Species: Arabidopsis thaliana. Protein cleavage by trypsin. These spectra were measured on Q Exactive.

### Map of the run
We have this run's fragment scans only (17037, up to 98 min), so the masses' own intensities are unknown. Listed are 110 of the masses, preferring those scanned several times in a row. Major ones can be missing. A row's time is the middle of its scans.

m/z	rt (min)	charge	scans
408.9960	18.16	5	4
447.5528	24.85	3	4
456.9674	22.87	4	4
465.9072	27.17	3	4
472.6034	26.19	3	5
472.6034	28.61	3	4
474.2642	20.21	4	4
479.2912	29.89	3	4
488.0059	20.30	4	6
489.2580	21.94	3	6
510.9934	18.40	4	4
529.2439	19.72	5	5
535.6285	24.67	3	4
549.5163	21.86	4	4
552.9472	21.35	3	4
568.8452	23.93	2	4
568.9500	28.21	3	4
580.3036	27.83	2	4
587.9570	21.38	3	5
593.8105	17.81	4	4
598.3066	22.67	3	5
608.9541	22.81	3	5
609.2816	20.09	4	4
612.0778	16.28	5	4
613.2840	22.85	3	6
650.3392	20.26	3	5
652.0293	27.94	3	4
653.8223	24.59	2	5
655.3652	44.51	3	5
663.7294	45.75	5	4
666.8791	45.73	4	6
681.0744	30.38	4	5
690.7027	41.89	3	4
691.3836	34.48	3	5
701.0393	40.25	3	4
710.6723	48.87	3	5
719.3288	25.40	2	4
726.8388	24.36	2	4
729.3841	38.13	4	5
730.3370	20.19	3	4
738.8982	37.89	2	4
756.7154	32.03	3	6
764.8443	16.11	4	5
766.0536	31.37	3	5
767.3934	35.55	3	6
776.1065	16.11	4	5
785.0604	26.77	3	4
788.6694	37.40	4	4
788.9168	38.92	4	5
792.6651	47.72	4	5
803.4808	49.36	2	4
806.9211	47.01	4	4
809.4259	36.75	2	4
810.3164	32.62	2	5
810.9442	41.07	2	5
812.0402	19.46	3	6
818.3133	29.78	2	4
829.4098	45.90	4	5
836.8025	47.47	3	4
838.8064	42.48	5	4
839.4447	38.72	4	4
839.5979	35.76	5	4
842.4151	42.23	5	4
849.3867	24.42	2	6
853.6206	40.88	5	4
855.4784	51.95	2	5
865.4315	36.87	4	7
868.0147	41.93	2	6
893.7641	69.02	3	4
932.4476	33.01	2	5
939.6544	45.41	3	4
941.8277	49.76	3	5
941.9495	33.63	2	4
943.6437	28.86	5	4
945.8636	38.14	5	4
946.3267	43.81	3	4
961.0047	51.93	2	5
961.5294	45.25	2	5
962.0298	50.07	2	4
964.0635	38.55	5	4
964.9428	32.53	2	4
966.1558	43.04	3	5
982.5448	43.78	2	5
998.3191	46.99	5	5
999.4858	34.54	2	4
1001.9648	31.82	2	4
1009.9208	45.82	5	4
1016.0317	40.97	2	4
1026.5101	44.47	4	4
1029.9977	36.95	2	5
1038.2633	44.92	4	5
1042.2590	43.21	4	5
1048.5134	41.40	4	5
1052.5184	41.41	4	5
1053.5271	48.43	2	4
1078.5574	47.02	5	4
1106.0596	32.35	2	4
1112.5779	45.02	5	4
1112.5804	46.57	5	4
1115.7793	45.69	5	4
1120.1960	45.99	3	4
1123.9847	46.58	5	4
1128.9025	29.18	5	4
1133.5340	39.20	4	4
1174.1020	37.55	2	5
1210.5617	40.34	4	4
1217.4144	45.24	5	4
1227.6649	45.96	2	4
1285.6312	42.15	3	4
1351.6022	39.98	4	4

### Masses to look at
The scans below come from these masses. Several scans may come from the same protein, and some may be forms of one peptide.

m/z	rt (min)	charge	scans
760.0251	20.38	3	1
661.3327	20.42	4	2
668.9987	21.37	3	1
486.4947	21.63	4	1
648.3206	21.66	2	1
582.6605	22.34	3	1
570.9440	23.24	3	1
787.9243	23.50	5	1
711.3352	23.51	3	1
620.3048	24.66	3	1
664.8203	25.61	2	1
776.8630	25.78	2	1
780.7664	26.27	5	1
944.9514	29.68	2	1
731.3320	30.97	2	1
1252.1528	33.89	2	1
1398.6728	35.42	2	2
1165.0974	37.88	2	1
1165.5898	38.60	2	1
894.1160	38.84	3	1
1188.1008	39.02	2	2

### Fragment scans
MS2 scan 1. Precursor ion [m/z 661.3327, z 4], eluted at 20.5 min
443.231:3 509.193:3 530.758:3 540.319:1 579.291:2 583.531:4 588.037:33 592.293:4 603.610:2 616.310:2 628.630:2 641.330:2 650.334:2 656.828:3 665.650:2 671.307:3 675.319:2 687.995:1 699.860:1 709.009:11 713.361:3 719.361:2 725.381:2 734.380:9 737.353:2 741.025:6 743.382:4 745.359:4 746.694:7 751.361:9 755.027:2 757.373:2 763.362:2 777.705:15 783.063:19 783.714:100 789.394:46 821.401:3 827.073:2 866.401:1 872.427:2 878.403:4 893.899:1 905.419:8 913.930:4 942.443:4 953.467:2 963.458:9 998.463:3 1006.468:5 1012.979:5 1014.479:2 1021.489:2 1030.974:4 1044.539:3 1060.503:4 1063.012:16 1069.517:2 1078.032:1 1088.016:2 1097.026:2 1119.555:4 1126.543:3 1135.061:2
Labelled peaks: 737.353 is y6, 866.401 is y7, 963.458 is y8, 1060.503 is y9, 530.758 is y9++, 579.291 is y10++, 751.361 is y14++, 1044.539 is b10, 650.334 is b13++, 699.860 is b14++, 743.382 is b15++, 953.467 is b19++, 719.361 is y6-H2O, 789.394 is b8-NH3, 641.330 is b13-H2O++, 734.380 is b15-H2O++, 656.828 is p-H2O++++
Peptide call: GQQAPRPAHTPGTVSPPPENEATFR
Reliability: 0.90
Source protein: Putative cytochrome c oxidase subunit 6b-like (At1g32710, Q9LPJ2)

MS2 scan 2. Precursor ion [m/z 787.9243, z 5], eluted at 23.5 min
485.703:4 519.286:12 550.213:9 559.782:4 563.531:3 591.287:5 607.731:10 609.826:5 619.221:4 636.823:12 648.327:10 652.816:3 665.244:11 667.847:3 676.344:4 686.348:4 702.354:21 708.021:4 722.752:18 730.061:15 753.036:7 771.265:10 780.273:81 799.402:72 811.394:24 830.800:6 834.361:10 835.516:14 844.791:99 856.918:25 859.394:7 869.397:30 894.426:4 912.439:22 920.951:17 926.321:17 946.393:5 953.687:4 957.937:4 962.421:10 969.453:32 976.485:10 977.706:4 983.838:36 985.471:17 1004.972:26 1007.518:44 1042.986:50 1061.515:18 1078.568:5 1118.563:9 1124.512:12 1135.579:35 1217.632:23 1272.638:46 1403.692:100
Labelled peaks: 519.286 is y5, 648.327 is y6, 811.394 is y7, 1007.518 is y9, 1078.568 is y10, 1135.579 is y11, 1272.638 is y12, 636.823 is y12++, 686.348 is y13++, 799.402 is y15++, 856.918 is y16++, 920.951 is y17++, 985.471 is y18++, 1042.986 is y19++, 1124.512 is y20++, 946.393 is y25+++, 619.221 is b6, 550.213 is b10++, 607.731 is b11++, 665.244 is b12++, 722.752 is b13++, 780.273 is b14++, 844.791 is b15++, 563.531 is b15+++, 926.321 is b16++, 983.838 is b17++, 1061.515 is y10-NH3, 1118.563 is y11-NH3, 559.782 is y11-NH3++, 912.439 is y17-NH3++, 771.265 is b14-H2O++, 591.287 is PEVHGA internal
Peptide call: HGN[+0.9840]GHDHDVEDDDDEYDEQDPEVHGAPVYESSAVR
Reliability: 0.90
Source protein: Low-temperature-induced 65 kDa protein (LTI65, Q04980)

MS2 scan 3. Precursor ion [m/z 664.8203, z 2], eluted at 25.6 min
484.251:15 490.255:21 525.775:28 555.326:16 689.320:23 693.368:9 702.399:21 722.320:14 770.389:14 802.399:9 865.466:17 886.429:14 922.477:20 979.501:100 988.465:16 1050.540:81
Labelled peaks: 555.326 is y5, 702.399 is y6, 865.466 is y7, 922.477 is y8, 979.501 is y9, 490.255 is y9++, 1050.540 is y10, 525.775 is y10++
Peptide call: DYAGGYFHGTLK
Reliability: 0.99
Source protein: F27J15.22 (At1g48990, Q9M9A1)

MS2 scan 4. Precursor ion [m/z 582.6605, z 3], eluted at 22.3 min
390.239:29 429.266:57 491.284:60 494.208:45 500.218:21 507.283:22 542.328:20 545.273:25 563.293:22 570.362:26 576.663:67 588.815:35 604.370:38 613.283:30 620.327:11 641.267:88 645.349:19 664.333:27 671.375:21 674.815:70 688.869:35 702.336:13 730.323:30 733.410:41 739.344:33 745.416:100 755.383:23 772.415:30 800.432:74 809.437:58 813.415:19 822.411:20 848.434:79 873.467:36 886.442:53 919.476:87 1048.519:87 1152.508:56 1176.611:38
Labelled peaks: 390.239 is y4, 491.284 is y5, 604.370 is y6, 733.410 is y7, 848.434 is y8, 919.476 is y9, 1048.519 is y10, 1176.611 is y11, 588.815 is y11++, 645.349 is y12++, 688.869 is y13++, 745.416 is y14++, 809.437 is y15++, 570.362 is b5, 507.283 is b9++, 800.432 is b15++, 563.293 is b10-NH3++, 576.663 is p-H2O+++
Peptide call: KQLSLKEADEITAATK
Reliability: 0.99
Source protein: Acyl carrier protein 2, chloroplastic (ACP2, P25701) (or a close relative)

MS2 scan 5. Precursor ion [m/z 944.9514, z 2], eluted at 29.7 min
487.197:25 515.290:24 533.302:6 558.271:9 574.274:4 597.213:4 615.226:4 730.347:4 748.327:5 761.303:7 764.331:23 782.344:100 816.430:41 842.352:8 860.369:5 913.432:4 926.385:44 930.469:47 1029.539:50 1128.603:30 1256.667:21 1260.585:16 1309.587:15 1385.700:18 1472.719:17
Labelled peaks: 533.302 is y5, 816.430 is y7, 930.469 is y8, 1029.539 is y9, 1128.603 is y10, 1256.667 is y11, 1385.700 is y12, 1472.719 is y13, 761.303 is b7, 860.369 is b8, 515.290 is y5-H2O, 913.432 is y8-NH3, 615.226 is b6-H2O, 842.352 is b8-H2O
Peptide call: EAESSEQVVNPWEVSAK
Reliability: 0.99
Source protein: Tryptophan--tRNA ligase, cytoplasmic (At3g04600, Q9SR15)

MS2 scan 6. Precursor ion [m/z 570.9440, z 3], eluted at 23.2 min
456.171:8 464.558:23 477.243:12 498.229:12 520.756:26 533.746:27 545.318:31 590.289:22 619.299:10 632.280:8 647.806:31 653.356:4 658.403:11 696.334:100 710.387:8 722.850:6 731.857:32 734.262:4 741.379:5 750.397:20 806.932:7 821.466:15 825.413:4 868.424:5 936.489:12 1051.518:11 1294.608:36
Labelled peaks: 545.318 is y5, 658.403 is y6, 821.466 is y7, 936.489 is y8, 1051.518 is y9, 619.299 is y11++, 1294.608 is y12, 647.806 is y12++, 696.334 is y13++, 464.558 is y13+++, 731.857 is y14++, 722.850 is y14-H2O++, 456.171 is PGGED internal
Peptide call: TFAPGGEDDYLGGQRK
Reliability: 0.99
Source protein: Low-temperature-induced 65 kDa protein (LTI65, Q04980)

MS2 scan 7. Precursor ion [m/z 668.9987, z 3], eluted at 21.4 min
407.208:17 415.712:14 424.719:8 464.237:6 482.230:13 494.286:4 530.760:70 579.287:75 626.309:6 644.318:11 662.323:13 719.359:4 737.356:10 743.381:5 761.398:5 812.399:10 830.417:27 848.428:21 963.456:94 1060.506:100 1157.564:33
Relative to scan 1, this peptide measures about 637.33 Da lighter. Recurring here: that scan's y6, y8, y9, y9++ and y10++. Moved by the same mass, divided by the ion's charge: scan 1's b10 to 407.208 (b4 here), b15++ to 424.719 (b9++ here).
Labelled peaks: 737.356 is y6, 963.456 is y8, 482.230 is y8++, 1060.506 is y9, 530.760 is y9++, 1157.564 is y10, 579.287 is y10++, 407.208 is b4, 662.323 is b7, 761.398 is b8, 848.428 is b9, 424.719 is b9++, 719.359 is y6-H2O, 644.318 is b7-H2O, 743.381 is b8-H2O, 830.417 is b9-H2O, 415.712 is b9-H2O++, 464.237 is b10-H2O++
Peptide call: PAHTPGTVSPPPENEATFR
Reliability: 0.90
Source protein: Putative cytochrome c oxidase subunit 6b-like (At1g32710, Q9LPJ2)

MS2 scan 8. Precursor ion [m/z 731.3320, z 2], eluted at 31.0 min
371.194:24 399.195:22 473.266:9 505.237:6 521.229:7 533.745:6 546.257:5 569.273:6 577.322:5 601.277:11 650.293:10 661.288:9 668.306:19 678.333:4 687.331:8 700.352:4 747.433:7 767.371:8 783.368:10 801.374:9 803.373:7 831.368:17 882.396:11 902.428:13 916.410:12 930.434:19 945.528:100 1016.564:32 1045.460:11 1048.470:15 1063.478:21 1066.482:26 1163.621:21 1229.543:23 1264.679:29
Labelled peaks: 687.331 is y5, 801.374 is y6, 916.410 is y7, 1063.478 is y8, 399.195 is b4, 546.257 is b5, 661.288 is b6, 1066.482 is b9, 533.745 is b9++, 1229.543 is b10, 783.368 is y6-H2O, 1045.460 is y8-H2O, 1048.470 is b9-H2O, 371.194 is a4, 505.237 is FDNK internal, 569.273 is NKYY internal
Peptide call: SPDVFDNKYYVD
Reliability: 0.99
Source protein: Peroxidase 12 (PER12, Q96520)

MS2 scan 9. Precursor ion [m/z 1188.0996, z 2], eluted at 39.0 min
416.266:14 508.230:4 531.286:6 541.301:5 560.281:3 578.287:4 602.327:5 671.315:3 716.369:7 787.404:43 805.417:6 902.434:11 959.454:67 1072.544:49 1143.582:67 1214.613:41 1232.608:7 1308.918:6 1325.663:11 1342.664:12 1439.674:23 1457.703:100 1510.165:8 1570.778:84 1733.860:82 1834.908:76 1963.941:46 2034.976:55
Labelled peaks: 416.266 is y4, 531.286 is y5, 602.327 is y6, 716.369 is y7, 787.404 is y8, 902.434 is y9, 959.454 is y10, 1072.544 is y11, 1143.582 is y12, 1214.613 is y13, 1342.664 is y14, 1457.703 is y15, 1570.778 is y16, 1733.860 is y17, 1834.908 is y18, 1963.941 is y19, 2034.976 is y20, 541.301 is b5, 805.417 is b7, 1232.608 is b11, 1325.663 is y14-NH3, 1439.674 is y15-H2O
Peptide call: VQLAETYLS[+27.9949]QAALGDANADAIGR
Reliability: 0.90
Source protein: Ribulose bisphosphate carboxylase/oxygenase activase, chloroplastic (RCA, P10896)

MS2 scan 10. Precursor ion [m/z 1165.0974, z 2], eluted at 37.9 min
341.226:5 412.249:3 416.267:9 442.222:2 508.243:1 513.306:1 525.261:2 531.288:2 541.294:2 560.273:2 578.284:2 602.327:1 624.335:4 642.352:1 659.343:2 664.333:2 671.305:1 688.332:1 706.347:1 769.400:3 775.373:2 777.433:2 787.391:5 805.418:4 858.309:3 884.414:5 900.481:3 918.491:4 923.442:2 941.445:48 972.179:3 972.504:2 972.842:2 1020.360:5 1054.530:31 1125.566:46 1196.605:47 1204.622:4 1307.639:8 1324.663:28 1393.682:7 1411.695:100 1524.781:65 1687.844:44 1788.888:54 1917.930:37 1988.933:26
Compared with scan 9, the neutral mass is about 46.00 Da lighter. The peaks in common include that scan's b5, b7, y4, y5 and y6. Moved by the same mass: scan 9's y15 to 1411.695, y16 to 1524.781, y17 to 1687.844, y18 to 1788.888, y19 to 1917.930.
Labelled peaks: 416.267 is y4, 531.288 is y5, 602.327 is y6, 884.414 is y9, 941.445 is y10, 1054.530 is y11, 1125.566 is y12, 1196.605 is y13, 1324.663 is y14, 1411.695 is y15, 706.347 is y15++, 1524.781 is y16, 1687.844 is y17, 1788.888 is y18, 1917.930 is y19, 541.294 is b5, 642.352 is b6, 805.418 is b7, 918.491 is b8, 1204.622 is b11, 769.400 is y8-H2O, 923.442 is y10-H2O, 1307.639 is y14-NH3, 1393.682 is y15-H2O, 624.335 is b6-H2O, 900.481 is b8-H2O, 513.306 is a5
Peptide call: VQLAETYLSQAALGD[-18.0106]ANADAIGR
Reliability: 0.65
Lower-ranked matches: none of these (confidence 0.35)
Source protein: Ribulose bisphosphate carboxylase/oxygenase activase, chloroplastic (RCA, P10896), if the peptide is right

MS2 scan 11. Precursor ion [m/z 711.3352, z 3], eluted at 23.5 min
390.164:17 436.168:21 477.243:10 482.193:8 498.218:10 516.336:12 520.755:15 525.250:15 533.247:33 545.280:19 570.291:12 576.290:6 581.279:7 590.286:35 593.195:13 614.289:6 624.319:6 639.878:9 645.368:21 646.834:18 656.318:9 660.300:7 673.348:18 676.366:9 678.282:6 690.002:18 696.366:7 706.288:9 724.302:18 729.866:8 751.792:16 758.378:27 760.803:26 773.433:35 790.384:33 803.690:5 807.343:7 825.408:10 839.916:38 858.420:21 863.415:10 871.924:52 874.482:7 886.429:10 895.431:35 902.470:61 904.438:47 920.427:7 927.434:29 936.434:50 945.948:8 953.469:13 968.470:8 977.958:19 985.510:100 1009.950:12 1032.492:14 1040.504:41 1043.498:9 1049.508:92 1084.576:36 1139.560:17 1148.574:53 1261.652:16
Labelled peaks: 645.368 is y5, 773.433 is y6, 902.470 is y7, 533.247 is y8++, 790.384 is y13++, 871.924 is y14++, 936.434 is y15++, 1009.950 is y16++, 390.164 is b3, 724.302 is b6, 863.415 is y14-NH3++, 927.434 is y15-H2O++, 977.958 is y16-CH4SO++, 660.300 is b6-CH4SO, 706.288 is b6-H2O, 690.002 is p-CH4SO+++
Peptide call: LM[+15.9949]EYGNMLVM[+31.9898]EQENVKR
Reliability: 0.80
Lower-ranked matches: LM[+15.9949]EYGNM[+31.9898]LVMEQENVKR (confidence 0.10)
The fragments leave the site open.
Source protein: Ribulose bisphosphate carboxylase/oxygenase activase, chloroplastic (RCA, P10896)

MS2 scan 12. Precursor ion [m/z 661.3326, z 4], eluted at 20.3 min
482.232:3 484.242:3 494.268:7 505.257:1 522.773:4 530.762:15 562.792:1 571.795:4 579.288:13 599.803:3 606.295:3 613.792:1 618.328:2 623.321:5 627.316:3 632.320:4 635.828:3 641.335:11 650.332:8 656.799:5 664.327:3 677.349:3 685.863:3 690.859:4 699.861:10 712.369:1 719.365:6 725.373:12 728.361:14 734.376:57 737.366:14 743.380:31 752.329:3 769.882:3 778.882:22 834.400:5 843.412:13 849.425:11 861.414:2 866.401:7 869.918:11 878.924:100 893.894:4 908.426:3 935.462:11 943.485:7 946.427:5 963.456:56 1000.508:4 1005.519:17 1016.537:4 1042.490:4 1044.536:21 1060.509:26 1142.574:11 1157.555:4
Same precursor as scan 1 and at about the same time. The peaks in common include scan 1's b14++, b15++, y6, y7, y8, y9, y9++ and y10++.
Labelled peaks: 494.268 is y4, 623.321 is y5, 737.366 is y6, 866.401 is y7, 963.456 is y8, 1060.509 is y9, 530.762 is y9++, 1157.555 is y10, 579.288 is y10++, 482.232 is b5, 943.485 is b9, 1044.536 is b10, 522.773 is b10++, 599.803 is b12++, 650.332 is b13++, 699.861 is b14++, 743.380 is b15++, 606.295 is y5-NH3, 946.427 is y8-NH3, 1042.490 is y9-H2O, 613.792 is y11-H2O++, 562.792 is b11-NH3++, 641.335 is b13-H2O++, 690.859 is b14-H2O++, 734.376 is b15-H2O++, 1016.537 is a10
Peptide call: GQQAPRPAHTPGTVSPPPENEATFR
Reliability: 0.99
Source protein: Putative cytochrome c oxidase subunit 6b-like (At1g32710, Q9LPJ2)

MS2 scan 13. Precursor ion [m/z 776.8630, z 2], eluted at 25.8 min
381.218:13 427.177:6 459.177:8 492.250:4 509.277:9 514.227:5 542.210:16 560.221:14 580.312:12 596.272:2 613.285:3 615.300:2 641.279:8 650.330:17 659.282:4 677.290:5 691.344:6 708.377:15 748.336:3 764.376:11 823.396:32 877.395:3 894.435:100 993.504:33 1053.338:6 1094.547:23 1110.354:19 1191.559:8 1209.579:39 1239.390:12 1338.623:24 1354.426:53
Labelled peaks: 381.218 is y3, 509.277 is y4, 580.312 is y5, 708.377 is y6, 823.396 is y7, 894.435 is y8, 993.504 is y9, 1094.547 is y10, 1209.579 is y11, 1338.623 is y12, 459.177 is b4, 560.221 is b5, 659.282 is b6, 492.250 is y4-NH3, 691.344 is y6-NH3, 1191.559 is y11-H2O, 542.210 is b5-H2O, 641.279 is b6-H2O
Peptide call: DVEDTVADQAQYAK
Reliability: 0.99
Source protein: Late embryogenesis abundant domain-containing protein / LEA domain-containing protein (At1g72100, Q9C7H3)

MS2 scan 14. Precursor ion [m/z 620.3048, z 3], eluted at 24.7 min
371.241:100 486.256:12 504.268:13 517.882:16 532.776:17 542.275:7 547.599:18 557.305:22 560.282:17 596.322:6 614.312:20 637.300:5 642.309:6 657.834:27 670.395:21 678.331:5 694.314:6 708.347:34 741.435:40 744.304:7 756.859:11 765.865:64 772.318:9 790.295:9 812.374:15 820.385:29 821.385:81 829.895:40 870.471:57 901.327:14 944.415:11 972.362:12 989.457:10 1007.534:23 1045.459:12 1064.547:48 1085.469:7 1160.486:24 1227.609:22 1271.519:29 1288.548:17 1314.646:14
Labelled peaks: 371.241 is y3, 557.305 is y5, 670.395 is y6, 741.435 is y7, 870.471 is y8, 1007.534 is y9, 504.268 is y9++, 1064.547 is y10, 532.776 is y10++, 1227.609 is y11, 614.312 is y11++, 1314.646 is y12, 657.834 is y12++, 708.347 is y13++, 765.865 is y14++, 829.895 is y15++, 756.859 is y14-H2O++, 821.385 is y15-NH3++
Peptide call: SLQDTSYGHEALADPVR
Reliability: 0.99
Source protein: Low-temperature-induced 65 kDa protein (LTI65, Q04980)

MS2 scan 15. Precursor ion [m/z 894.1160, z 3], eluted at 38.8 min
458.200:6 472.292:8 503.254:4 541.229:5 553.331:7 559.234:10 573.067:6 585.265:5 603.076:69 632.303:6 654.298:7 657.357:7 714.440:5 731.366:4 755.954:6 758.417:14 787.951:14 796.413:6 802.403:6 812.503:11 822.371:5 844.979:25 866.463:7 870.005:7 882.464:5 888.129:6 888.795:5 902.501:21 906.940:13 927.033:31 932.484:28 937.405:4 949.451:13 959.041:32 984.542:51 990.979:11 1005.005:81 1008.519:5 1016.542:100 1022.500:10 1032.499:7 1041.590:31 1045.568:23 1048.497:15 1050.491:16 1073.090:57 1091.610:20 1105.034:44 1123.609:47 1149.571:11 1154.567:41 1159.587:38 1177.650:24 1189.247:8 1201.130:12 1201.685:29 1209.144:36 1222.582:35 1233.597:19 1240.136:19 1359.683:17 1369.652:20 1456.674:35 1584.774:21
Labelled peaks: 503.254 is y4, 632.303 is y5, 731.366 is y6, 802.403 is y7, 1222.582 is y11, 1369.652 is y12, 1456.674 is y13, 1584.774 is y14, 906.940 is y16++, 1005.005 is y18++, 1233.597 is y22++, 559.234 is b5, 541.229 is b5-H2O, 654.298 is b6-H2O
Peptide call: TIDNDIPVIDKSFGFDTAVEEAQR
Reliability: 0.99
Source protein: ATP-dependent 6-phosphofructokinase 3 (PFK3, Q94AA4) (or a close relative)

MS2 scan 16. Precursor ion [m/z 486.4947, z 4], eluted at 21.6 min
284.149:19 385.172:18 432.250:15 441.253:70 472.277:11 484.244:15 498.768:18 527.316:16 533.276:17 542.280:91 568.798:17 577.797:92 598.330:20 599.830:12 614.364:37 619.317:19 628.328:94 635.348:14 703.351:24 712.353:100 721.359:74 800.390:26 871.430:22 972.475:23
Labelled peaks: 441.253 is y8++, 498.768 is y9++, 542.280 is y10++, 577.797 is y11++, 628.328 is y12++, 721.359 is y14++, 432.250 is y8-H2O++, 533.276 is y10-H2O++, 568.798 is y11-H2O++, 619.317 is y12-H2O++, 712.353 is y14-H2O++, 385.172 is b4-H2O, 484.244 is b5-H2O
Peptide call: TVDSVGETASDVREAAAHK
Reliability: 0.90
Source protein: Late embryogenesis abundant domain-containing protein / LEA domain-containing protein (At1g72100, Q9C7H3)

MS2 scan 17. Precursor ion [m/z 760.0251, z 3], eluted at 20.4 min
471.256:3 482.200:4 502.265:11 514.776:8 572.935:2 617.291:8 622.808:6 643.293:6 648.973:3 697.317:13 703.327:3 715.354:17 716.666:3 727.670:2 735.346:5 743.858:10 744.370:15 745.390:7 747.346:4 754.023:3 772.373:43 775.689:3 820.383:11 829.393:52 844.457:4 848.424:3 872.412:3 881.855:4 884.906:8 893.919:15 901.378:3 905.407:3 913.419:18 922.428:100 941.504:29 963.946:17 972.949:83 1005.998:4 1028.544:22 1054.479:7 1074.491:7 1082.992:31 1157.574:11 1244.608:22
Labelled peaks: 502.265 is y4, 617.291 is y5, 745.390 is y6, 844.457 is y7, 941.504 is y8, 471.256 is y8++, 1028.544 is y9, 514.776 is y9++, 1157.574 is y10, 1244.608 is y11, 622.808 is y11++, 715.354 is y13++, 743.858 is y14++, 772.373 is y15++, 829.393 is y16++, 893.919 is y17++, 922.428 is y18++, 972.949 is y19++, 648.973 is y19+++, 1054.479 is y20++, 703.327 is y20+++, 1082.992 is y21++, 735.346 is y14-NH3++, 820.383 is y16-H2O++, 884.906 is y17-H2O++, 913.419 is y18-H2O++, 963.946 is y19-H2O++, 1074.491 is y21-NH3++, 754.023 is p-H2O+++
Peptide call: LGYTGENGGGQSESPVKDETPR
Reliability: 0.99
Source protein: Low-temperature-induced 65 kDa protein (LTI65, Q04980)

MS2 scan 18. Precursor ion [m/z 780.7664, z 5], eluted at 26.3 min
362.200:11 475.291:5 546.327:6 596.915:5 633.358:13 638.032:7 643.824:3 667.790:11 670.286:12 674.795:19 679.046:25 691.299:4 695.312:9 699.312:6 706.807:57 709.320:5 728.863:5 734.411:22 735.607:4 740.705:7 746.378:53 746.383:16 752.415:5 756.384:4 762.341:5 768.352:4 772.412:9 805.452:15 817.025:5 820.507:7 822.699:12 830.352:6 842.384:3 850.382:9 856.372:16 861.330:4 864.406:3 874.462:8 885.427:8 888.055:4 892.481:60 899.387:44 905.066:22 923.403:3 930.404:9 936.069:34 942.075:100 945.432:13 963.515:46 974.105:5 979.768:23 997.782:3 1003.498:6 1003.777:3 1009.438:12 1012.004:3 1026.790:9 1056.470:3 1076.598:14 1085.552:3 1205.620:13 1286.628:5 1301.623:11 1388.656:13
Labelled peaks: 362.200 is y3, 475.291 is y4, 546.327 is y5, 633.358 is y6, 734.411 is y7, 805.452 is y8, 892.481 is y9, 963.515 is y10, 1076.598 is y11, 861.330 is b7, 830.352 is b14++, 596.915 is b15+++, 1009.438 is b17++, 822.699 is b21+++, 856.372 is b22+++, 899.387 is b23+++, 942.075 is b24+++, 979.768 is b25+++, 874.462 is y9-H2O
Peptide call: ERDDSEETKDESTHETKPSTYTEQLASATSAITNK
Reliability: 0.90
Source protein: Low-temperature-induced 65 kDa protein (LTI65, Q04980)

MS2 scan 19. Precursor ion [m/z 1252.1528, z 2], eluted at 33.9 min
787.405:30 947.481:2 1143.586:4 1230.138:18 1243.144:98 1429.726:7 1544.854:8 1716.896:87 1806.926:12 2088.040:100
Labelled peaks: 787.405 is y8, 1143.586 is y12, 1429.726 is y15, 1806.926 is y18, 1544.854 is b14, 1716.896 is b16, 2088.040 is b20, 1243.144 is p-H2O++
Peptide call: RVQLAETYLSQAALGDANADAIGR
Reliability: 0.90
Source protein: Ribulose bisphosphate carboxylase/oxygenase activase, chloroplastic (RCA, P10896)

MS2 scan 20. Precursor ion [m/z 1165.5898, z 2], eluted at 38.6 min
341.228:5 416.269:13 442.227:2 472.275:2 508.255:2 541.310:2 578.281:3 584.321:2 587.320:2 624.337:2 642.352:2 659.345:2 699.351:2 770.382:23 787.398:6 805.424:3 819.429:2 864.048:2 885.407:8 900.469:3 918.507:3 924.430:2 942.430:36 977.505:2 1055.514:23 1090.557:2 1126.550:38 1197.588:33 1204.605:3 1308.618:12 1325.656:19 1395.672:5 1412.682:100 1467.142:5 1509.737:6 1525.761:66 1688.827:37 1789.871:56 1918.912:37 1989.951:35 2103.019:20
Against scan 9, this peptide measures about 45.02 Da lighter. Shared peaks include that scan's b7 and y4. Moved by the same mass: scan 9's y15 to 1412.682, y16 to 1525.761, y17 to 1688.827, y18 to 1789.871, y19 to 1918.912.
Labelled peaks: 416.269 is y4, 699.351 is y7, 770.382 is y8, 885.407 is y9, 942.430 is y10, 1055.514 is y11, 1126.550 is y12, 1197.588 is y13, 1325.656 is y14, 1412.682 is y15, 1525.761 is y16, 1688.827 is y17, 1789.871 is y18, 1918.912 is y19, 1989.951 is y20, 2103.019 is y21, 642.352 is b6, 805.424 is b7, 918.507 is b8, 1204.605 is b11, 584.321 is y6-H2O, 924.430 is y10-H2O, 1308.618 is y14-NH3, 1395.672 is y15-NH3, 624.337 is b6-H2O, 787.398 is b7-H2O, 442.227 is QLAE internal
Peptide call: VQLAETYLSQAALGDAN[-17.0265]ADAIGR
Reliability: 0.70
Lower-ranked matches: none of these (confidence 0.30)
Source protein: Ribulose bisphosphate carboxylase/oxygenase activase, chloroplastic (RCA, P10896), if the peptide is right

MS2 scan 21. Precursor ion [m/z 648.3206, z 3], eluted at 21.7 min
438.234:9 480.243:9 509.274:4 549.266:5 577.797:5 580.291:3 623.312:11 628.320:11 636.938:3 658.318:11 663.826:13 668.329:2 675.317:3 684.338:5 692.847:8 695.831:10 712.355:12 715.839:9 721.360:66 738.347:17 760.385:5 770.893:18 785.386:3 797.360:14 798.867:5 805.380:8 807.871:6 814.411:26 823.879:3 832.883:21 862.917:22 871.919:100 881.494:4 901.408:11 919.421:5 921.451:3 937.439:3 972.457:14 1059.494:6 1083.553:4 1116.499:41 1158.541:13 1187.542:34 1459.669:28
The same neutral mass as scan 16, in a different charge state and at about the same time. The peaks in common include scan 16's y11++, y12++ and y14++.
Labelled peaks: 881.494 is y8, 1083.553 is y10, 577.797 is y11++, 628.320 is y12++, 692.847 is y13++, 721.360 is y14++, 770.893 is y15++, 814.411 is y16++, 871.919 is y17++, 921.451 is y18++, 684.338 is y13-NH3++, 712.355 is y14-H2O++, 862.917 is y17-H2O++
Peptide call: TVDSVGETASDVREAAAHK
Reliability: 0.99
Source protein: Late embryogenesis abundant domain-containing protein / LEA domain-containing protein (At1g72100, Q9C7H3)
Apparently also in the isolation window: NYAYDKAGSAYDNAGYAK (3+), giving 438.234 is y4, 509.274 is y5, 623.312 is y6, 901.408 is y8, 1116.499 is y11

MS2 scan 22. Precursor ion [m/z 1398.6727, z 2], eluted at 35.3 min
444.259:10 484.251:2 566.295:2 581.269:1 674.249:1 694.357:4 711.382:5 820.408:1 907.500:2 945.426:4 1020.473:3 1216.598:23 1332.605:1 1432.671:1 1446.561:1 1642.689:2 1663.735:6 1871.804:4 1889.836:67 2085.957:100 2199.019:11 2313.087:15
Labelled peaks: 444.259 is y4, 820.408 is y7, 1020.473 is y9, 1216.598 is y11, 1432.671 is y13, 1663.735 is y15, 1889.836 is y17, 945.426 is y17++, 2085.957 is y19, 2199.019 is y20, 2313.087 is y21, 484.251 is b5, 711.382 is b7, 907.500 is b9, 1871.804 is y17-H2O, 581.269 is b6-NH3, 694.357 is b7-NH3, 674.249 is PEGC[+71.0371]TD internal
Peptide call: GAQQVNLPVPEGC[+71.0371]TDPVAENFDPTAR
Reliability: 0.40
Lower-ranked matches: none of these (confidence 0.60)
Source protein: Ribulose bisphosphate carboxylase/oxygenase activase, chloroplastic (RCA, P10896), if the peptide is right

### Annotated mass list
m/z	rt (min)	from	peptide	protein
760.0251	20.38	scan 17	LGYTGENGGGQSESPVKDETPR	LTI65
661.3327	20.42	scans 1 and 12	GQQAPRPAHTPGTVSPPPENEATFR	At1g32710
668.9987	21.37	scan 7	PAHTPGTVSPPPENEATFR	At1g32710
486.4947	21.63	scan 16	TVDSVGETASDVREAAAHK	Late embryogenesis abundant domain-containing protein / LEA domain-containing protein (Q9C7H3)
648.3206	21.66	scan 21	TVDSVGETASDVREAAAHK	Late embryogenesis abundant domain-containing protein / LEA domain-containing protein (Q9C7H3)
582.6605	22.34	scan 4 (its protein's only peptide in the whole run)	KQLSLKEADEITAATK	ACP2 (or a close relative) (rests on one peptide)
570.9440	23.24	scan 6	TFAPGGEDDYLGGQRK	LTI65
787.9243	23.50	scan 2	HGN[+0.9840]GHDHDVEDDDDEYDEQDPEVHGAPVYESSAVR	LTI65
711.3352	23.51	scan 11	LM[+15.9949]EYGNMLVM[+31.9898]EQENVKR (site uncertain)	RCA
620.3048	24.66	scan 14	SLQDTSYGHEALADPVR	LTI65
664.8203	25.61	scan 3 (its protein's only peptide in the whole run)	DYAGGYFHGTLK	F27J15.22 (Q9M9A1) (rests on one peptide)
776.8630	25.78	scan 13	DVEDTVADQAQYAK	Late embryogenesis abundant domain-containing protein / LEA domain-containing protein (Q9C7H3)
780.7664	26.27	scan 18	ERDDSEETKDESTHETKPSTYTEQLASATSAITNK	LTI65
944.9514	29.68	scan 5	EAESSEQVVNPWEVSAK	At3g04600
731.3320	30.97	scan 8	SPDVFDNKYYVD	PER12
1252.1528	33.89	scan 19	RVQLAETYLSQAALGDANADAIGR	RCA
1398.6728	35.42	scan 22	GAQQVNLPVPEGC[+71.0371]TDPVAENFDPTAR (only a guess)	RCA, if the peptide is right
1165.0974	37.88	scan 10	VQLAETYLSQAALGD[-18.0106]ANADAIGR (uncertain)	RCA, if the peptide is right
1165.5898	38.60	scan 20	VQLAETYLSQAALGDAN[-17.0265]ADAIGR (uncertain)	RCA, if the peptide is right
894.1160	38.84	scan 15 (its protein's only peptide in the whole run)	TIDNDIPVIDKSFGFDTAVEEAQR	PFK3 (or a close relative) (rests on one peptide)
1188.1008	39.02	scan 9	VQLAETYLS[+27.9949]QAALGDANADAIGR	RCA

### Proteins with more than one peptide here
- Scans 1, 7 and 12: 2 peptides of Putative cytochrome c oxidase subunit 6b-like (At1g32710, Q9LPJ2). These scans cover residues 23-47 of its 134 residues.
- Scans 2, 6, 14, 17 and 18: 5 peptides of Low-temperature-induced 65 kDa protein (LTI65, Q04980). These scans cover residues 54-88, 135-151, 205-220, 362-396 and 408-429 of its 619 residues.
- Scans 9, 11 and 19: 3 peptides of Ribulose bisphosphate carboxylase/oxygenase activase, chloroplastic (RCA, P10896). These scans cover residues 393-432 of its 474 residues. Scans 10, 20 and 22 may belong here too.
- Scans 13, 16 and 21: 2 peptides of Late embryogenesis abundant domain-containing protein / LEA domain-containing protein (At1g72100, Q9C7H3). These scans cover residues 149-167 and 181-194 of its 480 residues.